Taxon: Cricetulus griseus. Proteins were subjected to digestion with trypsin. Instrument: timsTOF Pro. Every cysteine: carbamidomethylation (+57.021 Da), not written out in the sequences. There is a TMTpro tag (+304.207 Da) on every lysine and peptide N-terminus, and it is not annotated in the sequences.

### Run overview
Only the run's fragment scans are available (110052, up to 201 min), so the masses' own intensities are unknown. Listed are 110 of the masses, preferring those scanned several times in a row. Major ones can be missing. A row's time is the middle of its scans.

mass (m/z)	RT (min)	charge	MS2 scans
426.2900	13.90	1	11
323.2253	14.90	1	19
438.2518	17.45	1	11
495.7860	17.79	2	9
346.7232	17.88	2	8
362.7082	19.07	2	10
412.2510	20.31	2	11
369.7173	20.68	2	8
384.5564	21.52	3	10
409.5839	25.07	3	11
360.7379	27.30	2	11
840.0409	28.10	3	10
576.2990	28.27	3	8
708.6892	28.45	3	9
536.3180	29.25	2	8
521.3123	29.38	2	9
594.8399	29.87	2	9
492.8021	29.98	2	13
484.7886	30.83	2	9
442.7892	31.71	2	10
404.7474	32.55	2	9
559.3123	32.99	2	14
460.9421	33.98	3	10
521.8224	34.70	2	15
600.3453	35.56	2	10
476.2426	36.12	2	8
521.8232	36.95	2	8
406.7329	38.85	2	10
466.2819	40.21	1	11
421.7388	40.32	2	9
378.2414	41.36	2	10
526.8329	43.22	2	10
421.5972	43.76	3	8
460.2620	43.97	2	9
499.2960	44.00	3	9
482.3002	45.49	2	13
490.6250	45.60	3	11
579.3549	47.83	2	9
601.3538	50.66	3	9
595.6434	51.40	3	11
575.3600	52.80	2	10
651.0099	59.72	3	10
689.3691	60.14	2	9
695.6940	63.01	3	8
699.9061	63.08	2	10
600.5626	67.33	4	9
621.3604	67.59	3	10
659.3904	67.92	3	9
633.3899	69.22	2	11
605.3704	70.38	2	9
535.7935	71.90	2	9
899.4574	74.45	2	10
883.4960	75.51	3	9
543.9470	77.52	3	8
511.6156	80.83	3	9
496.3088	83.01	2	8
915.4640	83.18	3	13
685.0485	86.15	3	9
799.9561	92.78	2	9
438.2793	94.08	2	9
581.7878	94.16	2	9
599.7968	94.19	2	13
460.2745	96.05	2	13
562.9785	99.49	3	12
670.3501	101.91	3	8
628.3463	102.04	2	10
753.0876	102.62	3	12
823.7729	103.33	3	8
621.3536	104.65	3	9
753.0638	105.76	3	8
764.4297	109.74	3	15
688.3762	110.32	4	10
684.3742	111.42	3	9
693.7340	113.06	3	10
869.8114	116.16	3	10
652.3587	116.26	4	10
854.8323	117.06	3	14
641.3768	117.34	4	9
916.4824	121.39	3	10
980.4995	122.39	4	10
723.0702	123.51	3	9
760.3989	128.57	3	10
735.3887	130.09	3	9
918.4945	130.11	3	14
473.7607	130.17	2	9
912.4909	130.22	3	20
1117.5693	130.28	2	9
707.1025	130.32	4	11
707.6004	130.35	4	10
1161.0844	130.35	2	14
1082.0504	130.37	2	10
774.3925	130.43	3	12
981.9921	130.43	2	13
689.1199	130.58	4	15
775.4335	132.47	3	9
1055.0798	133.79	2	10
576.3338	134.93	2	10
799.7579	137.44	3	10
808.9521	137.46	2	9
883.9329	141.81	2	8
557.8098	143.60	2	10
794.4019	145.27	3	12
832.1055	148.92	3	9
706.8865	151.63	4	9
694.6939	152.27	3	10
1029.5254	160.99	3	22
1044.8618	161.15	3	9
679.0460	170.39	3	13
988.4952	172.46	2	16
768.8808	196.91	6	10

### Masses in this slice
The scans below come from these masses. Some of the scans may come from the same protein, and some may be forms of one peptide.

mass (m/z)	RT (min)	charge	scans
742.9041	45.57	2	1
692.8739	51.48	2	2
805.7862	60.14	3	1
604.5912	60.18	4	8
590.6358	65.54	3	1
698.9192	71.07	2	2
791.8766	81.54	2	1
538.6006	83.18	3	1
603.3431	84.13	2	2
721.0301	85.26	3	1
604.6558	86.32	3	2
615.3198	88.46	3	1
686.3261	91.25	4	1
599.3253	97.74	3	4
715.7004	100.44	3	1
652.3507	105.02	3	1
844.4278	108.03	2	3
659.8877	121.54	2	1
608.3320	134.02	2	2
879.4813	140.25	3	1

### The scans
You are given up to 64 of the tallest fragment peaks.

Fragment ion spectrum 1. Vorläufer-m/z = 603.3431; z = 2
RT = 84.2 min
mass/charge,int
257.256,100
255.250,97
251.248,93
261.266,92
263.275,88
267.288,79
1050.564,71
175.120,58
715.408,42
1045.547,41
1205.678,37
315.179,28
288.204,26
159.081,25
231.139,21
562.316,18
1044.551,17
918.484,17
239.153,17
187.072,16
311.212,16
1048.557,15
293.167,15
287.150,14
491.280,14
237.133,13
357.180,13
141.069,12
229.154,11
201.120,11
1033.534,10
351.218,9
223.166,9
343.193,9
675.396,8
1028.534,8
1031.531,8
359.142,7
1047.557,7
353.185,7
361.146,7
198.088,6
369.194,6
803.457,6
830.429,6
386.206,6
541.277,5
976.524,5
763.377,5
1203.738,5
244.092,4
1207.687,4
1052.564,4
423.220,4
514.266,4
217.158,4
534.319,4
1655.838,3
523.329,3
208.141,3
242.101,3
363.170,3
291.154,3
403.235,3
Proposed sequence: ADALQDLR [confident, 99%]
Protein: Prelamin-A/C (Lmna, A0A9J7J7R1)
Explained peaks: 175.120 [y1+], 715.408 [y6+], 1205.678 [p+], 288.204 [y2+], 562.316 [b3+], 918.484 [b6+], 491.280 [b2+], 675.396 [b4+], 803.457 [b5+], 830.429 [y7+], 386.206 [y3-NH3+], 514.266 [y4-NH3+], 534.319 [a3+], 403.235 [y3+]

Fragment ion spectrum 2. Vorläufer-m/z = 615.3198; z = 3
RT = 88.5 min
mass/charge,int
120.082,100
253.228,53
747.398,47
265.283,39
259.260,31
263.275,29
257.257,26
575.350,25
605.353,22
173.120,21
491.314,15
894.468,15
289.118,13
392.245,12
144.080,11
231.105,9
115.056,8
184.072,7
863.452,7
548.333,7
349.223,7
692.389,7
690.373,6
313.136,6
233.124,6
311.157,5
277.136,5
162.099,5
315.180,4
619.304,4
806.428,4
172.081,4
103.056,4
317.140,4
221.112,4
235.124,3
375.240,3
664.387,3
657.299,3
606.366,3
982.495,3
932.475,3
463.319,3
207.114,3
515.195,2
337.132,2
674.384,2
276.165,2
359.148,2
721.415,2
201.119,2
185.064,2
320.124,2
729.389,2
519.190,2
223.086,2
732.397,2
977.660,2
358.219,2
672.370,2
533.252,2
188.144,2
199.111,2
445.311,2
Proposed sequence: SVGGSGGGSFGDSLVTR [confident, 99%]
Protein: Prelamin-A/C (Lmna, A0A9J7J7R1)
Explained peaks: 120.082 [F immonium], 747.398 [y7+], 575.350 [y5+], 605.353 [b4+], 491.314 [b2+], 894.468 [y8+], 392.245 [b1+], 863.452 [b8+], 548.333 [b3+], 692.389 [b5+], 690.373 [y6+], 806.428 [b7+], 375.240 [y3+], 932.475 [b9-H2O+], 463.319 [a2+], 674.384 [b5-H2O+], 276.165 [y2+], 320.124 [int. FGD], 729.389 [y7-H2O+], 672.370 [y6-H2O+]

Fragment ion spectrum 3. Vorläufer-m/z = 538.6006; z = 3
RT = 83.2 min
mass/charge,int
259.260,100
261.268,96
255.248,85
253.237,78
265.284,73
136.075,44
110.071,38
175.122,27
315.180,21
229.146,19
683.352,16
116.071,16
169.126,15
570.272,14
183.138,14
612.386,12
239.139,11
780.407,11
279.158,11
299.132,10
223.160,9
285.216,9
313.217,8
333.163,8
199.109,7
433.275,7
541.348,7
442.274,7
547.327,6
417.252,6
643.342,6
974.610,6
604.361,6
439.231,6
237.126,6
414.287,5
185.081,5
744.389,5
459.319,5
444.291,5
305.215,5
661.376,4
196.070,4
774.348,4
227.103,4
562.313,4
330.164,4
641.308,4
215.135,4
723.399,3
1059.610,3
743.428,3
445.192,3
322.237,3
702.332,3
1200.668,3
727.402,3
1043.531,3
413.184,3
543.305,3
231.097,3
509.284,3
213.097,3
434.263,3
Proposed sequence: QNGDDPLMTYR [probable, 90%]
Protein: Prelamin-A/C (Lmna, A0A9J7J7R1)
Explained peaks: 136.075 [Y immonium], 175.122 [y1+], 683.352 [y5+], 570.272 [y4+], 780.407 [y6+], 433.275 [b1+], 439.231 [y3+], 305.215 [cleaved tag], 702.332 [b4-NH3+]

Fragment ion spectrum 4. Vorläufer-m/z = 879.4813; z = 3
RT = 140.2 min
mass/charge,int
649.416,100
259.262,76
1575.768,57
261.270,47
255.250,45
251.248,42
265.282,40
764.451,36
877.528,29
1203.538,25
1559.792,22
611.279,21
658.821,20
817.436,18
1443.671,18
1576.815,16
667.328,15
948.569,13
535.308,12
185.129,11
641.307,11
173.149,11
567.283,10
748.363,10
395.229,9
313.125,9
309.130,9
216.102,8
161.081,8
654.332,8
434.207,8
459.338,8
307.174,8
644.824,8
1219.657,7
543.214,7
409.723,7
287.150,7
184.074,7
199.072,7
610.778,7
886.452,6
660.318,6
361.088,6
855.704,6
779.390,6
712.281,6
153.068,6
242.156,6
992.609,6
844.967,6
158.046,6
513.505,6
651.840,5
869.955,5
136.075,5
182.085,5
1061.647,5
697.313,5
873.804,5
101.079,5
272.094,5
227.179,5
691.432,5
Proposed sequence: TEGPGASDDSLQLLALDPTK [probable, 90%]
Protein: ADNP homeobox protein 2 (Adnp2, G3HCP8)
Explained peaks: 649.416 [y3+], 1575.768 [b13+], 764.451 [y4+], 877.528 [y5+], 1203.538 [b10-H2O+], 817.436 [b6+], 948.569 [y6+], 535.308 [b2+], 886.452 [b7-H2O+], 1061.647 [y7+], 873.804 [p-NH3+++]

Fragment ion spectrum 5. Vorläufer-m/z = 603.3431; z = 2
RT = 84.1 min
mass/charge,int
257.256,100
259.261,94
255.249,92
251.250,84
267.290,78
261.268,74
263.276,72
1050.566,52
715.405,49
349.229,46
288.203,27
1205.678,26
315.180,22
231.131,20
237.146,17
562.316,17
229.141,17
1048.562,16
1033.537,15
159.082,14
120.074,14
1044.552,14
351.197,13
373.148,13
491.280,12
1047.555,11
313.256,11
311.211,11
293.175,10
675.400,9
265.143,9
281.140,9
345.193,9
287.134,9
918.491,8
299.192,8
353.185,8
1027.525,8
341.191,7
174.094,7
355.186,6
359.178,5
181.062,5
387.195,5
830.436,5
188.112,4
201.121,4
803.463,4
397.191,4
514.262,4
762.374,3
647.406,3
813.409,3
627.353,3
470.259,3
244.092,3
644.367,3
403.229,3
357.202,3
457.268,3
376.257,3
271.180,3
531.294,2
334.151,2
The same precursor as scan 1 and at about the same time. Recurring here: that scan's b3+, b4+, b5+, b6+, y2+, y3+, y6+ and y7+.
Proposed sequence: ADALQDLR [likely, 80%]
Protein: Prelamin-A/C (Lmna, A0A9J7J7R1), if the peptide is right
Explained peaks: 715.405 [y6+], 288.203 [y2+], 1205.678 [p+], 562.316 [b3+], 491.280 [b2+], 675.400 [b4+], 918.491 [b6+], 830.436 [y7+], 803.463 [b5+], 514.262 [y4-NH3+], 647.406 [a4+], 813.409 [y7-NH3+], 627.353 [y5-NH3+], 644.367 [y5+], 403.229 [y3+], 376.257 [b1+], 271.180 [y2-NH3+], 531.294 [y4+]

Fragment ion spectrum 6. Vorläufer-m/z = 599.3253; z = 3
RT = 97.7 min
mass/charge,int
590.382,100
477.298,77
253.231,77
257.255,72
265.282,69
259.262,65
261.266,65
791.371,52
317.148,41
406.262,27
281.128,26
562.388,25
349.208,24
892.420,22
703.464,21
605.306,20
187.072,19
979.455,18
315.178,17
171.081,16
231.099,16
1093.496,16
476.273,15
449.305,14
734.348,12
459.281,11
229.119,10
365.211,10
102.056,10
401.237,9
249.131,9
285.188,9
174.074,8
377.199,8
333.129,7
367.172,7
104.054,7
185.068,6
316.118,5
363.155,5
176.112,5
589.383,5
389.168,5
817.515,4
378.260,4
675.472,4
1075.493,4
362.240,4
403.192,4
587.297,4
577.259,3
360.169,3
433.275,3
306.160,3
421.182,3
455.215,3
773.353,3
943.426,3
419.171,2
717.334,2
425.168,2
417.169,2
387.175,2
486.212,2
Proposed sequence: TALINSTGEEVAMR [confident, 99%]
Protein: Prelamin-A/C (Lmna, A0A9J7J7R1)
Explained peaks: 590.382 [b3+], 477.298 [b2+], 791.371 [y7+], 406.262 [b1+], 562.388 [a3+], 892.420 [y8+], 703.464 [b4+], 605.306 [y5+], 187.072 [int. GE], 979.455 [y9+], 1093.496 [y10+], 476.273 [y4+], 449.305 [a2+], 734.348 [y6+], 459.281 [b2-H2O+], 229.119 [int. EV], 102.056 [E immonium], 377.199 [y3+], 104.054 [M immonium], 817.515 [b5+], 378.260 [a1+], 675.472 [a4+], 1075.493 [y10-H2O+], 587.297 [y5-H2O+], 360.169 [y3-NH3+], 306.160 [y2+], 773.353 [y7-H2O+], 717.334 [y6-NH3+]

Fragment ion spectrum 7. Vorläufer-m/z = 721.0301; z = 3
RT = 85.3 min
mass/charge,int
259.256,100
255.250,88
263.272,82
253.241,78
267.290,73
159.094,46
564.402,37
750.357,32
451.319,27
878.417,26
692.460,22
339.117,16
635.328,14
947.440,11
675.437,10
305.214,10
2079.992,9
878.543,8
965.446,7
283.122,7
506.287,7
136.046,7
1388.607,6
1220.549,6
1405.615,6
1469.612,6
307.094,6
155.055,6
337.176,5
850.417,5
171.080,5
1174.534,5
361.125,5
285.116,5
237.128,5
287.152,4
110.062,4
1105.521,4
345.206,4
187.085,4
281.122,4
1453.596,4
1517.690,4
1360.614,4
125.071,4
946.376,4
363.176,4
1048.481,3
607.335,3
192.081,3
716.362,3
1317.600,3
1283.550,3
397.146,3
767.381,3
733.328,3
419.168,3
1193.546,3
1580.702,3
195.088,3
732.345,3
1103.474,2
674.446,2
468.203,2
Proposed sequence: SNEDQSM[Oxidation]GNWQIK [confident, 99%]
Protein: Prelamin-A/C (Lmna, A0A9J7J7R1)
Explained peaks: 159.094 [W immonium], 564.402 [y2+], 750.357 [b4+], 451.319 [y1+], 878.417 [b5+], 692.460 [y3+], 635.328 [b3+], 947.440 [b6-H2O+], 675.437 [y3-NH3+], 305.214 [cleaved tag], 878.543 [y4+], 965.446 [b6+], 506.287 [b2+], 1469.612 [b10+], 850.417 [a5+], 1048.481 [b7-CH4SO+], 607.335 [a3+], 1283.550 [b9+], 733.328 [b4-NH3+], 732.345 [b4-H2O+], 674.446 [y3-H2O+]

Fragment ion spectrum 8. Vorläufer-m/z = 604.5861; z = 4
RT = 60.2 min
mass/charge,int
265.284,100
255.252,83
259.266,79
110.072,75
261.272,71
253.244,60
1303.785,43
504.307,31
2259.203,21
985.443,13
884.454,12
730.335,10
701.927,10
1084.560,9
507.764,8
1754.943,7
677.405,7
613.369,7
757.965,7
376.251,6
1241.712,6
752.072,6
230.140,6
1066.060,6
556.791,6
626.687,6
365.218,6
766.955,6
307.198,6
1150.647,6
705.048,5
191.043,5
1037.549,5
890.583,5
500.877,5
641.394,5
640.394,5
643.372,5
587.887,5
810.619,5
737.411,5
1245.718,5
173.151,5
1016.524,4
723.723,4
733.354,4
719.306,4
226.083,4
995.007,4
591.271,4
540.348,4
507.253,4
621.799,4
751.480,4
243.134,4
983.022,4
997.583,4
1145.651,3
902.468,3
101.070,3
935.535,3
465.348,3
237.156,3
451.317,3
Proposed sequence: AQHEDQVEQYKK [probable, 90%]
Protein: Prelamin-A/C (Lmna, A0A9J7J7R1)
Explained peaks: 110.072 [H immonium], 1303.785 [y5+], 504.307 [b2+], 701.927 [y6++], 613.369 [a3+], 376.251 [b1+], 556.791 [b7++], 587.887 [y4++], 507.253 [b6++], 983.022 [b11++], 101.070 [Q immonium], 451.317 [y1+]

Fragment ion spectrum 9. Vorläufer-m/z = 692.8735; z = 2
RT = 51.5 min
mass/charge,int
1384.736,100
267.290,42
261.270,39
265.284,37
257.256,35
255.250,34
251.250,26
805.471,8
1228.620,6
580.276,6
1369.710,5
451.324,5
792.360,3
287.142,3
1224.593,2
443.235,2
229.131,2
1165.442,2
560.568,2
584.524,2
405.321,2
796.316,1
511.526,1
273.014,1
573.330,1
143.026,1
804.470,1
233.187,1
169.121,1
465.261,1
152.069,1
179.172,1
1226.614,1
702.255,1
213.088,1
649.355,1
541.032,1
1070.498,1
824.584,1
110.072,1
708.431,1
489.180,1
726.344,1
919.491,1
Proposed sequence: CDPDAAK [probable, 90%]
Protein: inorganic diphosphatase (I79_006047, G3H6S8)
Explained peaks: 805.471 [y5+], 580.276 [b2+], 451.324 [y1+], 792.360 [b4+], 708.431 [y4+]

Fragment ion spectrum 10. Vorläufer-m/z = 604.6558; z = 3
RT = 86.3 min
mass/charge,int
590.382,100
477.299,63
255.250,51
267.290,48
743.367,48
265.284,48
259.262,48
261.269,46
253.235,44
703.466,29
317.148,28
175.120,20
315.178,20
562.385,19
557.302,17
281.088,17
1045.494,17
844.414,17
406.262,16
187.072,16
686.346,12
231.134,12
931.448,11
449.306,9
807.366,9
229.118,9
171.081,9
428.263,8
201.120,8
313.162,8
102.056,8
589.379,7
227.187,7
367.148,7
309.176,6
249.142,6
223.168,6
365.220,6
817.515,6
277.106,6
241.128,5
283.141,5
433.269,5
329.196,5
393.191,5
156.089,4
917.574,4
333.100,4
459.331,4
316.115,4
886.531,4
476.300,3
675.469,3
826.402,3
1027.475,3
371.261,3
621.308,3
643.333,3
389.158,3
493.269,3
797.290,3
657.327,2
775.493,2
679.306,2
Relative to scan 6, this peptide measures about 15.99 Da heavier. Recurring here: scan 6's b1+, b2+, b3+, b4+ and b5+. Moved by the same mass: that scan's y3+ to 393.191, y5+ to 621.308, y7+ to 807.366.
Proposed sequence: TALINSTGEEVAM[Oxidation]R [confident, 99%]
Protein: Prelamin-A/C (Lmna, A0A9J7J7R1)
Explained peaks: 590.382 [b3+], 477.299 [b2+], 743.367 [y7-CH4SO+], 703.466 [b4+], 175.120 [y1+], 562.385 [a3+], 557.302 [y5-CH4SO+], 1045.494 [y10-CH4SO+], 844.414 [y8-CH4SO+], 406.262 [b1+], 686.346 [y6-CH4SO+], 931.448 [y9-CH4SO+], 449.306 [a2+], 807.366 [y7+], 428.263 [y4-CH4SO+], 102.056 [E immonium], 817.515 [b5+], 329.196 [y3-CH4SO+], 393.191 [y3+], 316.115 [int. GEE], 886.531 [b6-H2O+], 675.469 [a4+], 621.308 [y5+]

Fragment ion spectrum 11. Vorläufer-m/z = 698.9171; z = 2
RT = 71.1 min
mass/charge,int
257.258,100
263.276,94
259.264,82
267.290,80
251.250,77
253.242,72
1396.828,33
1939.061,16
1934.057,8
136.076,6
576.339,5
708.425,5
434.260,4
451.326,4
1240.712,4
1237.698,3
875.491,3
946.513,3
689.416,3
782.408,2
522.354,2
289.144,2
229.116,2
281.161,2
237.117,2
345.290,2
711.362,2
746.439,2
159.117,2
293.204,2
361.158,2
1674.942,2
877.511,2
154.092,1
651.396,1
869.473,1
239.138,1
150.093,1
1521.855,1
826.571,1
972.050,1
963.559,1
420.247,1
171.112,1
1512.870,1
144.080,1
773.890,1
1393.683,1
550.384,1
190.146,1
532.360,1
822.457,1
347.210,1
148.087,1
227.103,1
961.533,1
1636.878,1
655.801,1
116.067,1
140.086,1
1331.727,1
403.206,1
Proposed sequence: EAALGEAK [likely, 75%]
Protein: Prelamin-A/C (Lmna, A0A9J7J7R1), if the peptide is right
Explained peaks: 1396.828 [p+], 576.339 [b3+], 708.425 [y4+], 434.260 [b1+], 451.326 [y1+], 875.491 [b6+], 946.513 [b7+], 689.416 [b4+], 522.354 [y2+], 746.439 [b5+], 651.396 [y3+]

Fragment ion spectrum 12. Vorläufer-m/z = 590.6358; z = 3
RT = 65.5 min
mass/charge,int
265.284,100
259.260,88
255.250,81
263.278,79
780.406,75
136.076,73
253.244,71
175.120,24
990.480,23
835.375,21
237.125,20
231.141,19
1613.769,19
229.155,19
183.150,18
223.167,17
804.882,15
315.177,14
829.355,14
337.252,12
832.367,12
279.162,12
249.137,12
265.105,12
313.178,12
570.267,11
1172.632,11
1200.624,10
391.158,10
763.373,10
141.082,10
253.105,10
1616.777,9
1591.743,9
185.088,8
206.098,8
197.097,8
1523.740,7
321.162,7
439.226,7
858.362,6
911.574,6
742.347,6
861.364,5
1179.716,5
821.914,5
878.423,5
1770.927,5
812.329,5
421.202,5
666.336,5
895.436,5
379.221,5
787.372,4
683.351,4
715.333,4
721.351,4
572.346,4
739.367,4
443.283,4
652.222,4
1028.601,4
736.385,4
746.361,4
Against scan 3, this peptide measures about 156.11 Da heavier. Shared peaks include that scan's y1+, y3+, y4+, y5+ and y6+.
Proposed sequence: RQNGDDPLMTYR [confident, 99%]
Protein: Prelamin-A/C (Lmna, A0A9J7J7R1)
Explained peaks: 780.406 [y6+], 136.076 [Y immonium], 175.120 [y1+], 990.480 [b6+], 570.267 [y4+], 1172.632 [a8+], 1200.624 [b8+], 763.373 [y6-NH3+], 439.226 [y3+], 666.336 [b9++], 895.436 [y7+], 683.351 [y5+], 572.346 [b2-NH3+]

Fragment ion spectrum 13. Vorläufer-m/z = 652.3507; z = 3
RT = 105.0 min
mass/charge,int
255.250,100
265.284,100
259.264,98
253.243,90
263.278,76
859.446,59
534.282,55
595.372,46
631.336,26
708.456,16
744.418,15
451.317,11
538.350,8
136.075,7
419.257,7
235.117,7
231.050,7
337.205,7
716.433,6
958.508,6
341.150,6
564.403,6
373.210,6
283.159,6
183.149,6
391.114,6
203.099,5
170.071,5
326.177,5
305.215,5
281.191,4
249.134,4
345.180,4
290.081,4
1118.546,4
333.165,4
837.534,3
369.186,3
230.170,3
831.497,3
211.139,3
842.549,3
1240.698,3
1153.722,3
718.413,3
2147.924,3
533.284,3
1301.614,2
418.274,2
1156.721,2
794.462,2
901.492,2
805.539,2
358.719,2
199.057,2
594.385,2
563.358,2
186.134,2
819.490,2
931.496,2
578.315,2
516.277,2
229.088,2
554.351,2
Proposed sequence: NDPIDVCEIGSK [confident, 99%]
Protein: inorganic diphosphatase (I79_006047, G3H6S8)
Explained peaks: 859.446 [b5+], 534.282 [b2+], 595.372 [y3+], 631.336 [b3+], 708.456 [y4+], 744.418 [b4+], 451.317 [y1+], 538.350 [y2+], 419.257 [b1+], 958.508 [b6+], 305.215 [cleaved tag], 1118.546 [b7+], 819.490 [y5-H2O+], 516.277 [b2-H2O+]

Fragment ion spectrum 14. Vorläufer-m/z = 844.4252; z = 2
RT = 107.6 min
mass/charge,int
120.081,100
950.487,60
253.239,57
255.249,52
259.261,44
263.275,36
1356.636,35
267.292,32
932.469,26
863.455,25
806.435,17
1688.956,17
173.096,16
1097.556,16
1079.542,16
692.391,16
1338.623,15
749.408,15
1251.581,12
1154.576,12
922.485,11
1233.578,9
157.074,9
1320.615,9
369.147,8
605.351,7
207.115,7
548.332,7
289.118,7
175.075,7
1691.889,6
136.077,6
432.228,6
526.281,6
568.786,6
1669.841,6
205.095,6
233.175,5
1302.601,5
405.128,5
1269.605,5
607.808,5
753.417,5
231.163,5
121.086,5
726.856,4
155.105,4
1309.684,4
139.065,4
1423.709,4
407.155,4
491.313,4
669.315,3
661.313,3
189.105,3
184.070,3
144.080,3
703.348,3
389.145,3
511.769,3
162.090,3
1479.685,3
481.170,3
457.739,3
Compared with scan 2, this peptide measures about 156.10 Da lighter. Shared peaks include scan 2's b2+, b3+, b5+, b7+ and b8+.
Proposed sequence: SVGGSGGGSFGDSLVT [confident, 99%]
Protein: Prelamin-A/C (Lmna, A0A9J7J7R1)
Explained peaks: 120.081 [F immonium], 950.487 [b9+], 1356.636 [b13+], 932.469 [b9-H2O+], 863.455 [b8+], 806.435 [b7+], 1097.556 [b10+], 1079.542 [b10-H2O+], 692.391 [b5+], 1338.623 [b13-H2O+], 749.408 [b6+], 1154.576 [b11+], 548.332 [b3+], 1269.605 [b12+], 121.086 [F immonium 13C], 407.155 [int. SFGD], 491.313 [b2+]

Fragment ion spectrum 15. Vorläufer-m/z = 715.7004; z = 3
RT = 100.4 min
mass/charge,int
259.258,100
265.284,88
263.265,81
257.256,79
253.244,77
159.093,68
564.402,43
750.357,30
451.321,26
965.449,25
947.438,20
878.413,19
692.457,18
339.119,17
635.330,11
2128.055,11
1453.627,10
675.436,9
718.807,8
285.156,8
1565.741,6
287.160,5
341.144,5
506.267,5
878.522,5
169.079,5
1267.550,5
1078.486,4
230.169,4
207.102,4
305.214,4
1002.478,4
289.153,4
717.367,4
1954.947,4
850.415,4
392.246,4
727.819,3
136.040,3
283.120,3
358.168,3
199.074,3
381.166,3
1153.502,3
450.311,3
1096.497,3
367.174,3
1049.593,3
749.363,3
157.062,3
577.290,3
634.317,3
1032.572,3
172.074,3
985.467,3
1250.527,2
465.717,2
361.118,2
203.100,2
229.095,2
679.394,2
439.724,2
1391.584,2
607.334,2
Compared with scan 7, the neutral mass is about 15.99 Da lighter. The peaks in common include scan 7's b3+, b4+, b5+, b6+, y1+, y2+ and y3+. Moved by the same mass: scan 7's b9+ to 1267.550, b10+ to 1453.627.
Proposed sequence: SNEDQSMGNWQIK [confident, 99%]
Protein: Prelamin-A/C (Lmna, A0A9J7J7R1)
Explained peaks: 159.093 [W immonium], 564.402 [y2+], 750.357 [b4+], 451.321 [y1+], 965.449 [b6+], 947.438 [b6-H2O+], 878.413 [b5+], 692.457 [y3+], 635.330 [b3+], 1453.627 [b10+], 675.436 [y3-NH3+], 1267.550 [b9+], 1078.486 [b7-H2O+], 305.214 [cleaved tag], 850.415 [a5+], 392.246 [b1+], 1153.502 [b8+], 1096.497 [b7+], 1049.593 [y6+], 1032.572 [y6-NH3+], 1250.527 [b9-NH3+], 607.334 [a3+]

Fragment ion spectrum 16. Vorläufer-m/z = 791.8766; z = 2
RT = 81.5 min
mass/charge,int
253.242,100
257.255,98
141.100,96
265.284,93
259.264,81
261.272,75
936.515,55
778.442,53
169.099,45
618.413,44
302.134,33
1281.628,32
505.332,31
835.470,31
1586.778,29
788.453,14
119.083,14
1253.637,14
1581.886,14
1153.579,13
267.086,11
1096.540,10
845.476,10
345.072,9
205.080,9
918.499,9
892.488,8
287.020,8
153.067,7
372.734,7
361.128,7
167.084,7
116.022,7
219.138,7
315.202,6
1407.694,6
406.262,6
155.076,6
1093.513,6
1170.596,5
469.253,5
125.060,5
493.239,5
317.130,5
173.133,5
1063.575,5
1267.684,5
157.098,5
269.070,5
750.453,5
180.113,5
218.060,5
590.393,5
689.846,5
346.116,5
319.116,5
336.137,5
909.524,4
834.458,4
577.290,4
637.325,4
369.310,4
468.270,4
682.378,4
Proposed sequence: TVLCGTCGQPAD [confident, 99%]
Protein: Prelamin-A/C (Lmna, A0A9J7J7R1)
Explained peaks: 936.515 [b6+], 778.442 [b4+], 618.413 [b3+], 302.134 [y3+], 1281.628 [b9+], 505.332 [b2+], 835.470 [b5+], 1253.637 [a9+], 1153.579 [b8+], 1096.540 [b7+], 205.080 [y2+], 918.499 [b6-H2O+], 406.262 [b1+], 750.453 [a4+], 346.116 [int. CGQ]

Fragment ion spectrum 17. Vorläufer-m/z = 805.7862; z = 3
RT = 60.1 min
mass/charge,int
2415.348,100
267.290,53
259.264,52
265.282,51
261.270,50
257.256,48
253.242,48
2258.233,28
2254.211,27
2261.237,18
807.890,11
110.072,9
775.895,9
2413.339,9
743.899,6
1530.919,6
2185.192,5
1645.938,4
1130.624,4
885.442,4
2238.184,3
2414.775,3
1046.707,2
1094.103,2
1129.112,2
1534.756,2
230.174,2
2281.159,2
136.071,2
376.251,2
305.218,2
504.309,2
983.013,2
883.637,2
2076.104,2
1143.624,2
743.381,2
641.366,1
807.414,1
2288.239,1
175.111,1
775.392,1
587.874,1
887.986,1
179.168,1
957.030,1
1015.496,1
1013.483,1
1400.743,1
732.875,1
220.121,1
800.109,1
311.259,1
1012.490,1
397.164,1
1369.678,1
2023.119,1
Same neutral mass as scan 8, in a different charge state and at about the same time. Shared peaks include that scan's b1+, b2+, b11++ and y4++.
Proposed sequence: AQHEDQVEQYKK [probable, 90%]
Protein: Prelamin-A/C (Lmna, A0A9J7J7R1)
Explained peaks: 2415.348 [p+], 110.072 [H immonium], 1530.919 [y7+], 1645.938 [y8+], 885.442 [b5+], 376.251 [b1+], 504.309 [b2+], 983.013 [b11++], 883.637 [y2+], 641.366 [b3+], 587.874 [y4++], 887.986 [y9++], 1013.483 [b6+], 800.109 [p-NH3+++], 1369.678 [b9+]

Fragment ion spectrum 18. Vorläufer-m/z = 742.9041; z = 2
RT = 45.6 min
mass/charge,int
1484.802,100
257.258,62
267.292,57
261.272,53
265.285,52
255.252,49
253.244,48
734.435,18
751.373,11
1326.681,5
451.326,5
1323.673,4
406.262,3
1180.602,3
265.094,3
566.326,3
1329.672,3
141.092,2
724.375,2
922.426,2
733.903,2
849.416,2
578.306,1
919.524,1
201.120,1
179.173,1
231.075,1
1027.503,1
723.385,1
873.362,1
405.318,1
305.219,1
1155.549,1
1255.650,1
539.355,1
Proposed sequence: TCGQPADK [possible, 55%]
Protein: Prelamin-A/C (Lmna, A0A9J7J7R1), if the peptide is right
Explained peaks: 1484.802 [p+], 734.435 [y4+], 751.373 [b4+], 451.326 [y1+], 406.262 [b1+], 733.903 [p-H2O++], 919.524 [y6+]

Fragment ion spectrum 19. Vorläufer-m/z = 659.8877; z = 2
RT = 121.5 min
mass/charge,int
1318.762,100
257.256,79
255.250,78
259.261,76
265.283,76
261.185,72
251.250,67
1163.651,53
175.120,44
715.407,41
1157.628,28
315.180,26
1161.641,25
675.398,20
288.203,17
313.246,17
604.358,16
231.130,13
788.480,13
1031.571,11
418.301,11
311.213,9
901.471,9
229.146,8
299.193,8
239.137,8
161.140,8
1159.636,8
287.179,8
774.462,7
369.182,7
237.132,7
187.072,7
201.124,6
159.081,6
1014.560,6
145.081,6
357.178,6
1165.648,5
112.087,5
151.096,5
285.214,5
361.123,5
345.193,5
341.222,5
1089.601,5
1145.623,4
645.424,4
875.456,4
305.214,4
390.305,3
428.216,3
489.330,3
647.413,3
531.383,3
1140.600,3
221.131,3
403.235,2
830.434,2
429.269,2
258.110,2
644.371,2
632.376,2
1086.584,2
Against scan 1, the neutral mass is about 113.09 Da heavier. Shared peaks include scan 1's y1+, y2+, y3+, y6+ and y7+. Shifted by that mass: that scan's b2+ to 604.358 (b3+ here), b3+ to 675.398 (b4+ here), b4+ to 788.480 (b5+ here), b6+ to 1031.571 (b7+ here).
Proposed sequence: LADALQDLR [confident, 99%]
Protein: Prelamin-A/C (Lmna, A0A9J7J7R1)
Explained peaks: 1318.762 [p+], 175.120 [y1+], 715.407 [y6+], 675.398 [b4+], 288.203 [y2+], 604.358 [b3+], 788.480 [b5+], 1031.571 [b7+], 418.301 [b1+], 901.471 [y8+], 112.087 [R-NH3 immonium], 305.214 [cleaved tag], 390.305 [a1+], 489.330 [b2+], 403.235 [y3+], 830.434 [y7+], 644.371 [y5+]

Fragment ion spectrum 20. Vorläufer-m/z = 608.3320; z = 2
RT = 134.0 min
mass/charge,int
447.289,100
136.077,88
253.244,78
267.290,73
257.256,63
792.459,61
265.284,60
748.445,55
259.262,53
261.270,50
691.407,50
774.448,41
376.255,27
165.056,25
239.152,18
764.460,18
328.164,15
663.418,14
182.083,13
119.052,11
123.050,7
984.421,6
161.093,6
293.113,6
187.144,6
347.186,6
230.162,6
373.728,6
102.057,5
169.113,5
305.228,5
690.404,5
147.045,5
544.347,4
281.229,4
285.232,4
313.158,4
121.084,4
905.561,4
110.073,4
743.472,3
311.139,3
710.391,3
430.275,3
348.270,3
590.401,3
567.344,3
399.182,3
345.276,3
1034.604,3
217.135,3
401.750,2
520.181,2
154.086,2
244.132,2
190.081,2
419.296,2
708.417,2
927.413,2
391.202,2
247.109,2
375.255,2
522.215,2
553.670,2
Proposed sequence: AAPFTLEY [confident, 98%]
Protein: inorganic diphosphatase (I79_006047, G3H6S8)
Explained peaks: 447.289 [b2+], 136.077 [Y immonium], 792.459 [b5+], 691.407 [b4+], 774.448 [b5-H2O+], 376.255 [b1+], 663.418 [a4+], 182.083 [y1+], 293.113 [y2-H2O+], 102.057 [E immonium], 544.347 [b3+], 905.561 [b6+], 1034.604 [b7+], 419.296 [a2+]

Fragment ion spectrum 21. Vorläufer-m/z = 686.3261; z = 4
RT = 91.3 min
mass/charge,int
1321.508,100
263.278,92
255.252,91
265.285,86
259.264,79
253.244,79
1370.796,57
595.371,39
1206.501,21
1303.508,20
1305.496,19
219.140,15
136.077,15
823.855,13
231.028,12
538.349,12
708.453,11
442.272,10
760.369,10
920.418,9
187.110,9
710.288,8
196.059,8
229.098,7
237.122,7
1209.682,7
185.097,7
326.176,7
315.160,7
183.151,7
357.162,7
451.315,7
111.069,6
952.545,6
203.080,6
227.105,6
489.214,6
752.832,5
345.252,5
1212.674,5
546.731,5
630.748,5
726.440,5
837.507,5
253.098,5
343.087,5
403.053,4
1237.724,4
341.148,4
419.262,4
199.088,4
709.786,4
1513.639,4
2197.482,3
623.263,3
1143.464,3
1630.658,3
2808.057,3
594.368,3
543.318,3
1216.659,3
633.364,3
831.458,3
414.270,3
Against scan 13, the neutral mass is about 787.25 Da heavier. Recurring here: that scan's y1+, y2+, y3+ and y4+. Moved by the same mass: that scan's b1+ to 1206.501 (b8+ here), b2+ to 1321.508 (b9+ here).
Proposed sequence: HTGCCGDNDPIDVCEIGSK [confident, 99%]
Protein: inorganic diphosphatase (I79_006047, G3H6S8)
Explained peaks: 1321.508 [b9+], 595.371 [y3+], 1206.501 [b8+], 1303.508 [b9-H2O+], 823.855 [b12++], 538.349 [y2+], 708.453 [y4+], 442.272 [b1+], 760.369 [b4+], 920.418 [b5+], 451.315 [y1+], 489.214 [b6++], 546.731 [b7++], 837.507 [y5+], 419.262 [y5++], 709.786 [b10++], 1513.639 [b11-H2O+], 543.318 [b2+]

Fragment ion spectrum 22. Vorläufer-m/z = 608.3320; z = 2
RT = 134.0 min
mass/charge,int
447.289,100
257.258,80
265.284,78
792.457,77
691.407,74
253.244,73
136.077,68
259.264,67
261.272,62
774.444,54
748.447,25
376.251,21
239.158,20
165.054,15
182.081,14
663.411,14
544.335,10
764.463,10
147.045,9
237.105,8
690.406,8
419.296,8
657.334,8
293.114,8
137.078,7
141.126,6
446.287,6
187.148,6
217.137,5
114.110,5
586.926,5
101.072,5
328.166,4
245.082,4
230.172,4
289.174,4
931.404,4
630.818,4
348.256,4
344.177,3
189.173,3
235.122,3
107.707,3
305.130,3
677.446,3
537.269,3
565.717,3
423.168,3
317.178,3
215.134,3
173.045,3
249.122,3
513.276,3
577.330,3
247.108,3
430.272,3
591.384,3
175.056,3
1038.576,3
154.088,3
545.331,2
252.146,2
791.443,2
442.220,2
Same precursor as scan 20 and at about the same time. Recurring here: that scan's b1+, b2+, b3+, b4+, b5+ and y1+.
Proposed sequence: AAPFTLEY [confident, 98%]
Protein: inorganic diphosphatase (I79_006047, G3H6S8)
Explained peaks: 447.289 [b2+], 792.457 [b5+], 691.407 [b4+], 136.077 [Y immonium], 774.444 [b5-H2O+], 376.251 [b1+], 182.081 [y1+], 663.411 [a4+], 544.335 [b3+], 764.463 [a5+], 419.296 [a2+], 293.114 [y2-H2O+], 348.256 [a1+], 249.122 [int. FT]

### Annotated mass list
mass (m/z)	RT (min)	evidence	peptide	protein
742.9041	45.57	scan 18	TCGQPADK (uncertain)	Lmna, if the peptide is right
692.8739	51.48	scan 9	CDPDAAK	inorganic diphosphatase (G3H6S8)
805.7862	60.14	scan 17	AQHEDQVEQYKK	Lmna
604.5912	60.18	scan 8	AQHEDQVEQYKK	Lmna
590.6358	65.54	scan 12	RQNGDDPLMTYR	Lmna
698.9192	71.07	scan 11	EAALGEAK (uncertain)	Lmna, if the peptide is right
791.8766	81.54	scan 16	TVLCGTCGQPAD	Lmna
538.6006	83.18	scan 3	QNGDDPLMTYR	Lmna
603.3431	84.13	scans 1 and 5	ADALQDLR	Lmna
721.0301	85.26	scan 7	SNEDQSM[Oxidation]GNWQIK	Lmna
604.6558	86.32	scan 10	TALINSTGEEVAM[Oxidation]R	Lmna
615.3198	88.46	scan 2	SVGGSGGGSFGDSLVTR	Lmna
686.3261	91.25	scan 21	HTGCCGDNDPIDVCEIGSK	inorganic diphosphatase (G3H6S8)
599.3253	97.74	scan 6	TALINSTGEEVAMR	Lmna
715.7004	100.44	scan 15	SNEDQSMGNWQIK	Lmna
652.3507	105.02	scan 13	NDPIDVCEIGSK	inorganic diphosphatase (G3H6S8)
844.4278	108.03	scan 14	SVGGSGGGSFGDSLVT	Lmna
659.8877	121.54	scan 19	LADALQDLR	Lmna
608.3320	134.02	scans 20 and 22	AAPFTLEY	inorganic diphosphatase (G3H6S8)
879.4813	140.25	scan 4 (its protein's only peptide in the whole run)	TEGPGASDDSLQLLALDPTK	Adnp2 (rests on one peptide)

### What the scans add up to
- Scans 1, 2, 3, 6, 7, 8, 10, 12, 14, 15, 16, 17 and 19: 10 peptides of Prelamin-A/C (Lmna, A0A9J7J7R1). These scans cover residues 291-311, 508-532, 578-591, 635-646 and 677-693 of its 713 residues. Scans 5, 11 and 18 may belong here too.
- Scans 9, 13, 20, 21 and 22: 4 peptides of inorganic diphosphatase (I79_006047, G3H6S8). These scans cover residues 10-17, 92-110 and 236-242 of its 329 residues.